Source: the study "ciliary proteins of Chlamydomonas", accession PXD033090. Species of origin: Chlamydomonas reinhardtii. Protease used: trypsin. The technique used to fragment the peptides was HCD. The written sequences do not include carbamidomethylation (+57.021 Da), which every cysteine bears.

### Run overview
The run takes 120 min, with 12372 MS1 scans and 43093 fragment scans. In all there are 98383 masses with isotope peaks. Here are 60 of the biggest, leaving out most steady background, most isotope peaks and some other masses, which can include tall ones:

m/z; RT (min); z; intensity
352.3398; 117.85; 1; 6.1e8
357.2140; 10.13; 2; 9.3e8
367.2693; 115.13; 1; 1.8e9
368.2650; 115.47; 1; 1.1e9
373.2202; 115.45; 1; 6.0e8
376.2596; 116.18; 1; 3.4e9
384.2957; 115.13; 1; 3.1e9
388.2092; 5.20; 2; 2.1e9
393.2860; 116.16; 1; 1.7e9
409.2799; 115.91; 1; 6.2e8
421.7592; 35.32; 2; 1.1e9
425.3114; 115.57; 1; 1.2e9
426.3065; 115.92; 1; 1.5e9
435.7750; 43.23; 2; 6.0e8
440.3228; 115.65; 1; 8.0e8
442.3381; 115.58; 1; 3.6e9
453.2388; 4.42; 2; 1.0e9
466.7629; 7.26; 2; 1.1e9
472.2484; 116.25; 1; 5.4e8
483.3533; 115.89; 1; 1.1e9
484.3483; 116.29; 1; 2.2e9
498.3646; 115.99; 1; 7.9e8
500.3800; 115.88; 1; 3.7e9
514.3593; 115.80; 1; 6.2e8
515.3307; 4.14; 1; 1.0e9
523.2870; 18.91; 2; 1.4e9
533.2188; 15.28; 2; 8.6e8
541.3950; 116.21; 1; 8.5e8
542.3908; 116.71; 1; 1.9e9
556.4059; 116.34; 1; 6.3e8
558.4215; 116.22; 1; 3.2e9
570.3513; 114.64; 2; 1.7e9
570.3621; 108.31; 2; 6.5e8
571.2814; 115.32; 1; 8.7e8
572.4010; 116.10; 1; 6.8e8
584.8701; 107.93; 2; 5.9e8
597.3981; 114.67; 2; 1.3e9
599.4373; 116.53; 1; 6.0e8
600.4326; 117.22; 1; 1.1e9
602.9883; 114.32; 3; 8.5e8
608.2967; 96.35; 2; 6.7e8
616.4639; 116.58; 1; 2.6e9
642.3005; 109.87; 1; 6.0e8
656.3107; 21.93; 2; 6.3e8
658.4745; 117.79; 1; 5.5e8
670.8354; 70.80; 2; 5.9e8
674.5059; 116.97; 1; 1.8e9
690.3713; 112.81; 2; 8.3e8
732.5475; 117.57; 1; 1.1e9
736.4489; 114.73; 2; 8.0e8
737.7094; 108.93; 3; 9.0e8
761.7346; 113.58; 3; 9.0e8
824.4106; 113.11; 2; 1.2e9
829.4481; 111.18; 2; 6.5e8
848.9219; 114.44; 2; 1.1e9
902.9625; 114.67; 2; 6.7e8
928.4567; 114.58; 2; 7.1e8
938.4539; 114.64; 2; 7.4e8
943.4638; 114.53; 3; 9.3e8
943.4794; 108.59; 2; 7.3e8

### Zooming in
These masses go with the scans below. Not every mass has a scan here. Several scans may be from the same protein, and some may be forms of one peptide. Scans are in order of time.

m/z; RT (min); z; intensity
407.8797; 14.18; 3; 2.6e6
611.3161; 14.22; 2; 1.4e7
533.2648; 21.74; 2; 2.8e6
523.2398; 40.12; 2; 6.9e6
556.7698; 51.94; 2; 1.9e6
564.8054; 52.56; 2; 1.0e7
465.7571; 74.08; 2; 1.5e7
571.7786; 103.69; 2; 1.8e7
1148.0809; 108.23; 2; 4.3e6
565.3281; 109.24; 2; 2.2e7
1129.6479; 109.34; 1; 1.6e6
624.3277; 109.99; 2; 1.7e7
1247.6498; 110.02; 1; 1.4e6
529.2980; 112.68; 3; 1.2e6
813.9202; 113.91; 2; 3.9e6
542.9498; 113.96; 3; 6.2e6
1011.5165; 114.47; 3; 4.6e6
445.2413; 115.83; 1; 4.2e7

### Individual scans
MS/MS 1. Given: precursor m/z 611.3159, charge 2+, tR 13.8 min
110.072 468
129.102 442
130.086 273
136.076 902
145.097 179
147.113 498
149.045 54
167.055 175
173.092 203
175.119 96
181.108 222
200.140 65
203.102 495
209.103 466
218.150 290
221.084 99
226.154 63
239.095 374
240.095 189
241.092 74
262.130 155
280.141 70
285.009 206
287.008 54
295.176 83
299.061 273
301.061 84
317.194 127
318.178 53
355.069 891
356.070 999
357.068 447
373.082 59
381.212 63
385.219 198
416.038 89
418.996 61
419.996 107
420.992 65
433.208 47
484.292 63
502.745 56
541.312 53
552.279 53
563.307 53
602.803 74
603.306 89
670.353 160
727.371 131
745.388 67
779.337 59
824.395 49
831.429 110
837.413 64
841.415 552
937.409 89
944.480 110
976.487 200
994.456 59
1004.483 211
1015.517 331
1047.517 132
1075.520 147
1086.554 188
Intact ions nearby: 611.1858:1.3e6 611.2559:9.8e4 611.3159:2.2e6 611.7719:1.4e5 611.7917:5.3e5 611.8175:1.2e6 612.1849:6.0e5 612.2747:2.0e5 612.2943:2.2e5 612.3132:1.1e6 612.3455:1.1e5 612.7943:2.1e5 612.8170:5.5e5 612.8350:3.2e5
Assigned peaks: 147.113 = y1 +K, 218.150 = y2 +A, 381.212 = y3 +Y, 552.279 = y5 +GN, 837.413 = y8 +VGE, 385.219 = b3 +RLD, 484.292 = b4 +V, 541.312 = b5 +G, 670.353 = b6 +E, 727.371 = b7 +G, 841.415 = b8 +N, 1004.483 = b9 +Y, 502.745 = b9++, 1075.520 = b10 +A, 129.102 = y1-H2O, 130.086 = y1-NH3, 200.140 = y2-H2O, 1047.517 = y10-H2O, 824.395 = b8-NH3, 976.487 = a9, 602.803 = precursor-NH3++, 136.076 = imm. Y, 603.306 = precursor-NH3++ iso1
Top hit: RLDVGEGNYAK 0.99
Looks chimeric with: TALGTGSMADGNK (2+, m/z 611.79): 173.092 = b2, 318.178 = y3, 433.208 = y4, 779.337 = y8, 937.409 = y10

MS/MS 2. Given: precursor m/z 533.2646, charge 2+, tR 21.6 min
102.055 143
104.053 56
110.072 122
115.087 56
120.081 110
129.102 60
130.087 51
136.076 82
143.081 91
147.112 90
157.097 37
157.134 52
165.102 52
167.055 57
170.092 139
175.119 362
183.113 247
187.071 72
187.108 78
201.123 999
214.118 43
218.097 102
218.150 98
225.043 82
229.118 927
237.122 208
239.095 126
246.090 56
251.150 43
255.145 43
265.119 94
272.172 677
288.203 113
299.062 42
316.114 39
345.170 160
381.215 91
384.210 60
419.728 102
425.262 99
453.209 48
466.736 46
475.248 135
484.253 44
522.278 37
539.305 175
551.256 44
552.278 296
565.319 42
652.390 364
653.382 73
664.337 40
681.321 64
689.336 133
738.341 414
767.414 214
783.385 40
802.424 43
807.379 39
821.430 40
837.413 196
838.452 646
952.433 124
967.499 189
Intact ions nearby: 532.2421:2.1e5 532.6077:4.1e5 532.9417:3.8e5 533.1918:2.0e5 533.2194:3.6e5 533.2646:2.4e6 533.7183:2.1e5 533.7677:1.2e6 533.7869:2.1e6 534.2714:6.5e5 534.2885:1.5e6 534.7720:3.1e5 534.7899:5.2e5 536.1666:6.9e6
Relative to scan 1, this peptide measures about 156.10 Da lighter. The peaks in common include scan 1's y1, y2, y3, y5 and y8. Shifted by that mass: that scan's b3 to 229.118 (b2 here).
Assigned peaks: 147.112 = y1 +K, 218.150 = y2 +A, 381.215 = y3 +Y, 552.278 = y5 +GN, 681.321 = y6 +E, 738.341 = y7 +G, 837.413 = y8 +V, 952.433 = y9 +D, 229.118 = b2 +LD, 129.102 = y1-H2O, 130.087 = y1-NH3, 201.123 = a2, 102.055 = imm. E, 136.076 = imm. Y
Top hit: LDVGEGNYAK 0.99
Looks chimeric with: VEADLNHLR (2+, m/z 533.79): 175.119 = y1, 288.203 = y2, 425.262 = y3, 539.305 = y4, 652.390 = y5, 767.414 = y6, 838.452 = y7, 967.499 = y8

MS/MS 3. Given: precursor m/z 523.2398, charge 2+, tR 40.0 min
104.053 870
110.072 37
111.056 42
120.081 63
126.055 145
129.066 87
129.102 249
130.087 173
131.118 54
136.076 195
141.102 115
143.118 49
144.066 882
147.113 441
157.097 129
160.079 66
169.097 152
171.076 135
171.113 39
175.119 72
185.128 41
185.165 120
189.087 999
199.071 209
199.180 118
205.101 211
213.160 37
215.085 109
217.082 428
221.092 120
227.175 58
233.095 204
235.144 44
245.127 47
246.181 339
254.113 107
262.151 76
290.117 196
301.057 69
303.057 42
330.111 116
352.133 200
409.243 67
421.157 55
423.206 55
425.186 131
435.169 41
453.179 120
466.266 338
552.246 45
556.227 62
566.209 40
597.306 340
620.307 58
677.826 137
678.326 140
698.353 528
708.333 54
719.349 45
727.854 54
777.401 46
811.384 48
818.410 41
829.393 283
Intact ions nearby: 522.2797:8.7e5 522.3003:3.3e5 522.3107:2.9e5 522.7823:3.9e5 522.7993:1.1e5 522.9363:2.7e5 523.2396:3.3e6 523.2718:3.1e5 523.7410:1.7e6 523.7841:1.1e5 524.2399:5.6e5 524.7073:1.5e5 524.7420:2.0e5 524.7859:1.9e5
Assigned peaks: 147.113 = y1 +K, 246.181 = y2 +V, 409.243 = y3 +Y, 466.266 = y4 +G, 597.306 = y5 +M, 698.353 = y6 +T, 829.393 = y7 +M, 217.082 = b2 +DT, 129.102 = y1-H2O, 130.087 = y1-NH3, 811.384 = y7-H2O, 199.071 = b2-H2O, 330.111 = b3-H2O, 189.087 = a2, 205.101 = internal TM-CO, 215.085 = internal TM-H2O, 221.092 = internal GY, 233.095 = internal TM, 290.117 = internal TMG, 352.133 = internal MGY, 421.157 = internal MTMG, 453.179 = internal TMGY, 104.053 = imm. M, 136.076 = imm. Y
Top hit: DTMTMGYVK 0.99

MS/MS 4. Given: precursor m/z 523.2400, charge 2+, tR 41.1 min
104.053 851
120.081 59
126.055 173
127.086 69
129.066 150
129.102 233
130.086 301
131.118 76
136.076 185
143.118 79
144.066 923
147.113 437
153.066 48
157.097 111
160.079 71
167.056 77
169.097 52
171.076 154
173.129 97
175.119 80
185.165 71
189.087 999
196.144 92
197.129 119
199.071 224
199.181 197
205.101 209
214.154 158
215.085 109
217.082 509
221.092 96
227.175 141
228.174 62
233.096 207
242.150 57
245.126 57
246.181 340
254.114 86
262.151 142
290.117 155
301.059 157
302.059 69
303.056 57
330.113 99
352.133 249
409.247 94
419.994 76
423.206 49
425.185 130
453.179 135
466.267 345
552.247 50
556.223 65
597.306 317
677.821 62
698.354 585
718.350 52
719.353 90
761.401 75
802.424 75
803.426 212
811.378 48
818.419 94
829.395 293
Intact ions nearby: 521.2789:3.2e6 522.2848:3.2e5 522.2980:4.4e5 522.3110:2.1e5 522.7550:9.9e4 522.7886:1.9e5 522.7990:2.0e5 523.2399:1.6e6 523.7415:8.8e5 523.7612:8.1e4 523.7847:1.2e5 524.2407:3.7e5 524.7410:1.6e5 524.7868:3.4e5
Same precursor as scan 3. Shared peaks include that scan's b2, y1, y2, y3, y4, y5, y6 and y7.
Assigned peaks: 147.113 = y1 +K, 246.181 = y2 +V, 409.247 = y3 +Y, 466.267 = y4 +G, 597.306 = y5 +M, 698.354 = y6 +T, 829.395 = y7 +M, 217.082 = b2 +DT, 129.102 = y1-H2O, 130.086 = y1-NH3, 811.378 = y7-H2O, 199.071 = b2-H2O, 330.113 = b3-H2O, 189.087 = a2, 205.101 = internal TM-CO, 215.085 = internal TM-H2O, 221.092 = internal GY, 233.096 = internal TM, 290.117 = internal TMG, 352.133 = internal MGY, 453.179 = internal TMGY, 104.053 = imm. M, 136.076 = imm. Y
Top hit: DTMTMGYVK 0.99

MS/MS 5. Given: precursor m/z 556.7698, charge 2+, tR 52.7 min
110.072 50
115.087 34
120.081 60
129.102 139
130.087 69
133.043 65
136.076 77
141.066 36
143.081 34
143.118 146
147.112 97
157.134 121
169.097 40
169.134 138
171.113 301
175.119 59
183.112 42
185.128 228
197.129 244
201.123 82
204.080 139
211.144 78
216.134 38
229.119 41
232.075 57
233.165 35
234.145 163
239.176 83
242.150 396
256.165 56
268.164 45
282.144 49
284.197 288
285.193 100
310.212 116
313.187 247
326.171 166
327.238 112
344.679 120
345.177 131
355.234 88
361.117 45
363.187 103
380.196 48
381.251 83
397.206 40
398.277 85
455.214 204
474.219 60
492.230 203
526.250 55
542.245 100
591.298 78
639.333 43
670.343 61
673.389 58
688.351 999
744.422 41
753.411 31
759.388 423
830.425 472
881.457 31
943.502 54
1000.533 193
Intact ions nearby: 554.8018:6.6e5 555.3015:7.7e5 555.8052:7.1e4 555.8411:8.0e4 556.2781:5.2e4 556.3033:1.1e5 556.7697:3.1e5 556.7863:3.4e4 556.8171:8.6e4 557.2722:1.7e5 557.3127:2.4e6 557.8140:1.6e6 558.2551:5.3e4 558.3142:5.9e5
Assigned peaks: 147.112 = y1 +K, 639.333 = y5, 881.457 = y7 +EI, 232.075 = b2 +CA, 361.117 = b3 +E, 129.102 = y1-H2O, 130.087 = y1-NH3, 133.043 = a1, 204.080 = a2, 136.076 = imm. Y
Top hit: CAEIDTYIK 0.90
Looks chimeric with: LGLAAPVEESK (2+, m/z 557.31): 171.113 = b2, 234.145 = y2, 284.197 = b3, 355.234 = b4, 363.187 = y3, 492.230 = y4, 591.298 = y5, 688.351 = y6, 759.388 = y7, 830.425 = y8, 943.502 = y9, 1000.533 = y10

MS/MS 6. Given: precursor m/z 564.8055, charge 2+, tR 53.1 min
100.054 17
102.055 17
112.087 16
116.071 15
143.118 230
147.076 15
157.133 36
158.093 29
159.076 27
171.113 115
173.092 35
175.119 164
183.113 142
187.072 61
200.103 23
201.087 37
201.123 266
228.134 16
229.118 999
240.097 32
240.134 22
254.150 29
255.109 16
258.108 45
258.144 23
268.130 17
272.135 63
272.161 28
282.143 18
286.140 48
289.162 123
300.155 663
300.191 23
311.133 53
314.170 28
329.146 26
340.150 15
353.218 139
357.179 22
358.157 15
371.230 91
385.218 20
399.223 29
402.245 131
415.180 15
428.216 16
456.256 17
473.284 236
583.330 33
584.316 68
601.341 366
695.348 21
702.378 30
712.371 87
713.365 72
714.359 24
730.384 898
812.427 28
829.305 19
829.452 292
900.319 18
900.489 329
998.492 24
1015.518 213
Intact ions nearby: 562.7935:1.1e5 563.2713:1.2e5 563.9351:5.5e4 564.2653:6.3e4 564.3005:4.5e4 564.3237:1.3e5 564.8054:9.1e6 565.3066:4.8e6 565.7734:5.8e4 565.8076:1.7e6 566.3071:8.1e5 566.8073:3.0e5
Assigned peaks: 175.119 = y1 +R, 289.162 = y2 +N, 402.245 = y3 +L, 473.284 = y4 +A, 601.341 = y5 +Q, 730.384 = y6 +E, 829.452 = y7 +V, 900.489 = y8 +A, 1015.518 = y9 +D, 229.118 = b2 +LD, 300.155 = b3 +A, 399.223 = b4 +V, 158.093 = y1-NH3, 272.135 = y2-NH3, 385.218 = y3-NH3, 456.256 = y4-NH3, 584.316 = y5-NH3, 712.371 = y6-H2O, 357.179 = y6-NH3++, 812.427 = y7-NH3, 998.492 = y9-NH3, 282.143 = b3-H2O, 201.123 = a2, 272.161 = a3, 371.230 = a4, 143.118 = internal AV-CO, 159.076 = internal DA-CO, 171.113 = internal AV, 187.072 = internal DA, 200.103 = internal QA, 228.134 = internal LN, 240.097 = internal EQ-H2O, 258.108 = internal EQ, 286.140 = internal DAV, 311.133 = internal EQA-H2O, 329.146 = internal EQA, 415.180 = internal DAVE, 428.216 = internal AVEQ, 102.055 = imm. E, 112.087 = imm. R-NH3
Top hit: LDAVEQALNR 0.99

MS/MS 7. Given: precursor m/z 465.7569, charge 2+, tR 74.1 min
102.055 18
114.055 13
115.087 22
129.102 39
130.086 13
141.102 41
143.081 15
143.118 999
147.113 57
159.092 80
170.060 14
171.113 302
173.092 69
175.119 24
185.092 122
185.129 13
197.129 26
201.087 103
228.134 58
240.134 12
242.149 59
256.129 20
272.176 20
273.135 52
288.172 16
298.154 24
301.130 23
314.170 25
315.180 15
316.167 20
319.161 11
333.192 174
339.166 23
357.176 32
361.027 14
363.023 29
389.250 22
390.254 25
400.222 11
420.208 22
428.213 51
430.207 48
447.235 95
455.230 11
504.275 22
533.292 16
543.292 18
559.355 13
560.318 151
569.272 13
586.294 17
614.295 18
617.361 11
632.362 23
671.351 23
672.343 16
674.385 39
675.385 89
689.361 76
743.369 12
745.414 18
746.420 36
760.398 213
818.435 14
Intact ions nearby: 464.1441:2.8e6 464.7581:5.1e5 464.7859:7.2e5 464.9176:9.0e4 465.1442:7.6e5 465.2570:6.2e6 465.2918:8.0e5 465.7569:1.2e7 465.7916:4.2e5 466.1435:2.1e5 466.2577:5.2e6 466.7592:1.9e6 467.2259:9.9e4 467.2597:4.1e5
Assigned peaks: 147.113 = y1 +K, 333.192 = y2 +W, 447.235 = y3 +N, 560.318 = y4 +L, 689.361 = y5 +E, 760.398 = y6 +A, 171.113 = b2 +GL, 242.149 = b3 +A, 129.102 = y1-H2O, 130.086 = y1-NH3, 315.180 = y2-H2O, 316.167 = y2-NH3, 430.207 = y3-NH3, 543.292 = y4-NH3, 671.351 = y5-H2O, 743.369 = y6-NH3, 143.118 = a2, 173.092 = internal AE-CO, 185.129 = internal LA, 201.087 = internal AE, 228.134 = internal LN, 273.135 = internal NW-CO, 301.130 = internal NW, 314.170 = internal LAE, 339.166 = internal ELN-H2O, 357.176 = internal ELN, 428.213 = internal AELN, 102.055 = imm. E, 159.092 = imm. W
Top hit: GLAELNWK 0.99

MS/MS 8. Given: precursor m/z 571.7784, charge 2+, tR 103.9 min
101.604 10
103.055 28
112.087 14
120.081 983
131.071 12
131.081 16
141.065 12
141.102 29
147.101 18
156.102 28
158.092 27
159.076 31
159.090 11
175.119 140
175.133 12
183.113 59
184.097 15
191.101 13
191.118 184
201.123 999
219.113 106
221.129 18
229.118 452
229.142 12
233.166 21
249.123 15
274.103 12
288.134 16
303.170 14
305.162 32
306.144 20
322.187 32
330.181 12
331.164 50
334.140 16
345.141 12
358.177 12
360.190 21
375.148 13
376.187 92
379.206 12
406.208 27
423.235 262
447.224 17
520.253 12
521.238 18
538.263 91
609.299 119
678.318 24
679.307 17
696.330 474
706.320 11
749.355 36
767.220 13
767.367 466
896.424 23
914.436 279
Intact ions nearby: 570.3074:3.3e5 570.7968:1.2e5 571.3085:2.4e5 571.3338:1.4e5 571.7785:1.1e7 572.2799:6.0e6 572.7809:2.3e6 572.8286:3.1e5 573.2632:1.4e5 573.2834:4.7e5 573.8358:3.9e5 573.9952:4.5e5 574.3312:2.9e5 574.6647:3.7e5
Assigned peaks: 175.119 = y1 +R, 322.187 = y2 +F, 423.235 = y3 +T, 538.263 = y4 +D, 609.299 = y5 +A, 696.330 = y6 +S, 767.367 = y7 +A, 914.436 = y8 +F, 229.118 = b2 +DL, 376.187 = b3 +F, 447.224 = b4 +A, 158.092 = y1-NH3, 305.162 = y2-NH3, 406.208 = y3-NH3, 520.253 = y4-H2O, 521.238 = y4-NH3, 678.318 = y6-H2O, 679.307 = y6-NH3, 749.355 = y7-H2O, 896.424 = y8-H2O, 358.177 = b3-H2O, 201.123 = a2, 131.081 = internal AS-CO, 141.065 = internal AS-H2O, 159.076 = internal AS, 191.118 = internal FA-CO, 219.113 = internal FA, 221.129 = internal TF-CO, 249.123 = internal TF, 274.103 = internal SAD, 288.134 = internal FAS-H2O, 306.144 = internal FAS, 345.141 = internal ASAD, 375.148 = internal SADT, 112.087 = imm. R-NH3, 120.081 = imm. F
Top hit: DLFASADTFR 0.99

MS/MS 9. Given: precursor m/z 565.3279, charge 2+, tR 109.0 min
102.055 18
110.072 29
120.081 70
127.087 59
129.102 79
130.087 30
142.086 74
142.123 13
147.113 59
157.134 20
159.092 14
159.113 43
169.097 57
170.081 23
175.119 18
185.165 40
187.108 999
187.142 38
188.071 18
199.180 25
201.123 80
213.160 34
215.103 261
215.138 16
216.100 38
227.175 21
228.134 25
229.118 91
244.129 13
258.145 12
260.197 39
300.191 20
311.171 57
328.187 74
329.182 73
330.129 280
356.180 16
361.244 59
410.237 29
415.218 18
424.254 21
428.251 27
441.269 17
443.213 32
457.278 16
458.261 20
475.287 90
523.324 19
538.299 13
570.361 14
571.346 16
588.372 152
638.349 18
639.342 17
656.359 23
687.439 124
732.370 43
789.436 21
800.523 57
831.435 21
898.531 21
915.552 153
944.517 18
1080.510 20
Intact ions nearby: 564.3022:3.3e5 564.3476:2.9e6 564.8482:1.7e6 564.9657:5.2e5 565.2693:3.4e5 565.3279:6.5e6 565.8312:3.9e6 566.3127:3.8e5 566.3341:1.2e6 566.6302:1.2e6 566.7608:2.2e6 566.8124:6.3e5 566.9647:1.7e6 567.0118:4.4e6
Assigned peaks: 147.113 = y1 +K, 260.197 = y2 +I, 361.244 = y3 +T, 475.287 = y4 +N, 588.372 = y5 +L, 687.439 = y6 +V, 800.523 = y7 +L, 915.552 = y8 +D, 215.103 = b2 +DV, 330.129 = b3 +D, 443.213 = b4 +L, 129.102 = y1-H2O, 130.087 = y1-NH3, 457.278 = y4-H2O, 458.261 = y4-NH3, 570.361 = y5-H2O, 571.346 = y5-NH3, 898.531 = y8-NH3, 187.108 = a2, 415.218 = a4, 185.165 = internal LV-CO, 187.142 = internal TI-CO, 201.123 = internal DL-CO, 213.160 = internal LV, 215.138 = internal TI, 228.134 = internal LN, 229.118 = internal DL, 311.171 = internal LNT-H2O, 328.187 = internal VDL, 329.182 = internal LNT, 428.251 = internal VLNT, 441.269 = internal DLVL
Top hit: DVDLVLNTIK 0.99

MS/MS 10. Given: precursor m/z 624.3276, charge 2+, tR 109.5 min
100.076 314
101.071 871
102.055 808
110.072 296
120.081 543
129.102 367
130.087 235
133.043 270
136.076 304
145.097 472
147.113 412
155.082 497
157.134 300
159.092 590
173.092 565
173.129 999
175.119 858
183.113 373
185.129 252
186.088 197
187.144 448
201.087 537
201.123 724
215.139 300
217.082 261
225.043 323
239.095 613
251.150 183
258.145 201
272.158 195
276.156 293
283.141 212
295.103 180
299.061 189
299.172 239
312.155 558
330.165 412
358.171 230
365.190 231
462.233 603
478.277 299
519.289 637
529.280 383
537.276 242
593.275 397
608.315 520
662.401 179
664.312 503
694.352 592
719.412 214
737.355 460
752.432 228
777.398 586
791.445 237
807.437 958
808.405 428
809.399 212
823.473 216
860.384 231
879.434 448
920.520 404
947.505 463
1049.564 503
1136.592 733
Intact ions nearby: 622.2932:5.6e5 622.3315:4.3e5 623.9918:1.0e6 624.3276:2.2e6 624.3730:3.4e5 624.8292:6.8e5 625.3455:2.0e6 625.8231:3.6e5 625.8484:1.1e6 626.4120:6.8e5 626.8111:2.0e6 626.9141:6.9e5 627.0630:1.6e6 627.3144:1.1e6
Assigned peaks: 147.113 = y1 +K, 276.156 = y2 +E, 462.233 = y3 +W, 593.275 = y4 +M, 664.312 = y5 +A, 777.398 = y6 +L, 947.505 = y8 +GI, 173.092 = b2 +AT, 358.171 = b4 +QG, 129.102 = y1-H2O, 130.087 = y1-NH3, 258.145 = y2-H2O, 529.280 = y9-H2O++, 155.082 = b2-H2O, 283.141 = b3-H2O, 145.097 = a2, 299.172 = internal QGI, 101.071 = imm. Q, 102.055 = imm. E, 159.092 = imm. W
Top hit: ATQGILAMWEK 0.99

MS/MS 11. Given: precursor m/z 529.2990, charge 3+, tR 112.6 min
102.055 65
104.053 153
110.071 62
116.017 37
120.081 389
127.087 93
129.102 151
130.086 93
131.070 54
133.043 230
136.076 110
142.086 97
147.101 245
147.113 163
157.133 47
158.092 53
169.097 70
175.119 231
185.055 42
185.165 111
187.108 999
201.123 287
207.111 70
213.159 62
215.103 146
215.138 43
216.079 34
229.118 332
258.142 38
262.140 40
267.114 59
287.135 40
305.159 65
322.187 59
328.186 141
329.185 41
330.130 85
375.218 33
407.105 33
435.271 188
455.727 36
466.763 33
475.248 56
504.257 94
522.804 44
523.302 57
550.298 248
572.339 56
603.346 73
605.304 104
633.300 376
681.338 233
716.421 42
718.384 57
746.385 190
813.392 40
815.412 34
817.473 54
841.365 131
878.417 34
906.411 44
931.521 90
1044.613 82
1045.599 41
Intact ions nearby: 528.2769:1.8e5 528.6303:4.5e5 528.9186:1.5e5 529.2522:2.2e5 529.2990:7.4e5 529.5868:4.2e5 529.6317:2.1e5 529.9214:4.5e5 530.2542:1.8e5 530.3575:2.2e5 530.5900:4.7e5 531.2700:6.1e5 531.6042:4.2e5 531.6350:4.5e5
Against scan 9, this peptide measures about 456.23 Da heavier. Recurring here: scan 9's b2, b3 and y1. Shifted by that mass: scan 9's y2 to 716.421 (y6 here), y3 to 817.473 (y7 here), y4 to 931.521 (y8 here), y5 to 1044.613 (y9 here).
Assigned peaks: 147.113 = y1 +K, 475.248 = y4 +DNV, 603.346 = y5 +K, 716.421 = y6 +I, 817.473 = y7 +T, 931.521 = y8 +N, 1044.613 = y9 +L, 522.804 = y9++, 572.339 = y10++ +V, 215.103 = b2 +DV, 330.130 = b3 +D, 129.102 = y1-H2O, 130.086 = y1-NH3, 187.108 = a2, 523.302 = precursor-H2O+++, 328.186 = internal VDL
Top hit: DVDLVLNTIKDNVK 0.99

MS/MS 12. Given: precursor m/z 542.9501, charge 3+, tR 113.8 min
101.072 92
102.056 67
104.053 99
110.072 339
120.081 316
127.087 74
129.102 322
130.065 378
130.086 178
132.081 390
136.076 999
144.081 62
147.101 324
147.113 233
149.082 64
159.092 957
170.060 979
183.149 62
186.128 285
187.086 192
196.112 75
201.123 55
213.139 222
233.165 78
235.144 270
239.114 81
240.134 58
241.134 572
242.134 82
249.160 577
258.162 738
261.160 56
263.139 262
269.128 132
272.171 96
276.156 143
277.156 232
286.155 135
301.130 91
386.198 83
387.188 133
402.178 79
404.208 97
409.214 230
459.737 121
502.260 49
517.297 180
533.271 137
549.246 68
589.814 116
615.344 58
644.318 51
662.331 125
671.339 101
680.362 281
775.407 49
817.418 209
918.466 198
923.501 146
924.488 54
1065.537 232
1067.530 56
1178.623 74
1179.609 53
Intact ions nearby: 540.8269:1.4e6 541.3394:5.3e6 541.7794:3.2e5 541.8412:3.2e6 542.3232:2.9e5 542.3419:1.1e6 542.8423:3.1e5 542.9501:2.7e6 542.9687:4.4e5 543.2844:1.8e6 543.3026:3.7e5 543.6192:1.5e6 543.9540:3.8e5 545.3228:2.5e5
Assigned peaks: 147.113 = y1 +K, 276.156 = y2 +E, 517.297 = y4 +LQ, 680.362 = y5 +Y, 817.418 = y6 +H, 409.214 = y6++, 918.466 = y7 +T, 459.737 = y7++, 1065.537 = y8 +F, 533.271 = y8++, 1178.623 = y9 +L, 589.814 = y9++, 671.339 = y10++ +Y, 286.155 = b2 +WV, 129.102 = y1-H2O, 130.086 = y1-NH3, 387.188 = y3-NH3, 258.162 = a2, 233.165 = internal LF-CO, 235.144 = internal VY-CO, 239.114 = internal TH, 249.160 = internal YL-CO, 261.160 = internal LF, 263.139 = internal VY, 277.156 = internal YL, 301.130 = internal HY, 402.178 = internal THY, 549.246 = internal FTHY, 101.072 = imm. Q, 102.056 = imm. E, 110.072 = imm. H, 120.081 = imm. F, 136.076 = imm. Y, 159.092 = imm. W
Top hit: WVYLFTHYLQEK 0.99

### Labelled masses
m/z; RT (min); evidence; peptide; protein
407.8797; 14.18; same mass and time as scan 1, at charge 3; RLDVGEGNYAK; ODA4
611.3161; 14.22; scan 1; RLDVGEGNYAK; ODA4
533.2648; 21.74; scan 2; LDVGEGNYAK; ODA4
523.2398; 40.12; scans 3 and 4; DTMTMGYVK; ODA4
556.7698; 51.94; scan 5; CAEIDTYIK; ODA4
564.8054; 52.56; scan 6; LDAVEQALNR; ODA4
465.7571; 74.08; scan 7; GLAELNWK; ODA4
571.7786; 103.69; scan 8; DLFASADTFR; ODA4
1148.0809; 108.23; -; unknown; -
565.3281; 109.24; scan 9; DVDLVLNTIK; ODA4
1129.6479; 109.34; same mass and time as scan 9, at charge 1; DVDLVLNTIK; ODA4
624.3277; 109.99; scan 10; ATQGILAMWEK; ODA4
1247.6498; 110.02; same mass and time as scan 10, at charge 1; ATQGILAMWEK; ODA4
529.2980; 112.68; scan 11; DVDLVLNTIKDNVK; ODA4
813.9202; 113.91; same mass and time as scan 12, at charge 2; WVYLFTHYLQEK; ODA4
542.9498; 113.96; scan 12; WVYLFTHYLQEK; ODA4
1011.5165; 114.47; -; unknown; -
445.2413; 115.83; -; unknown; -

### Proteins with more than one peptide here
- Scans 1, 2, 3, 4, 5, 6, 7, 8, 9, 10, 11 and 12: 11 peptides of Dynein beta chain, flagellar outer arm (ODA4, Q39565). These scans cover residues 732-741, 773-799, 807-831, 980-990, 1081-1089 and 1106-1117 of its 4568 residues.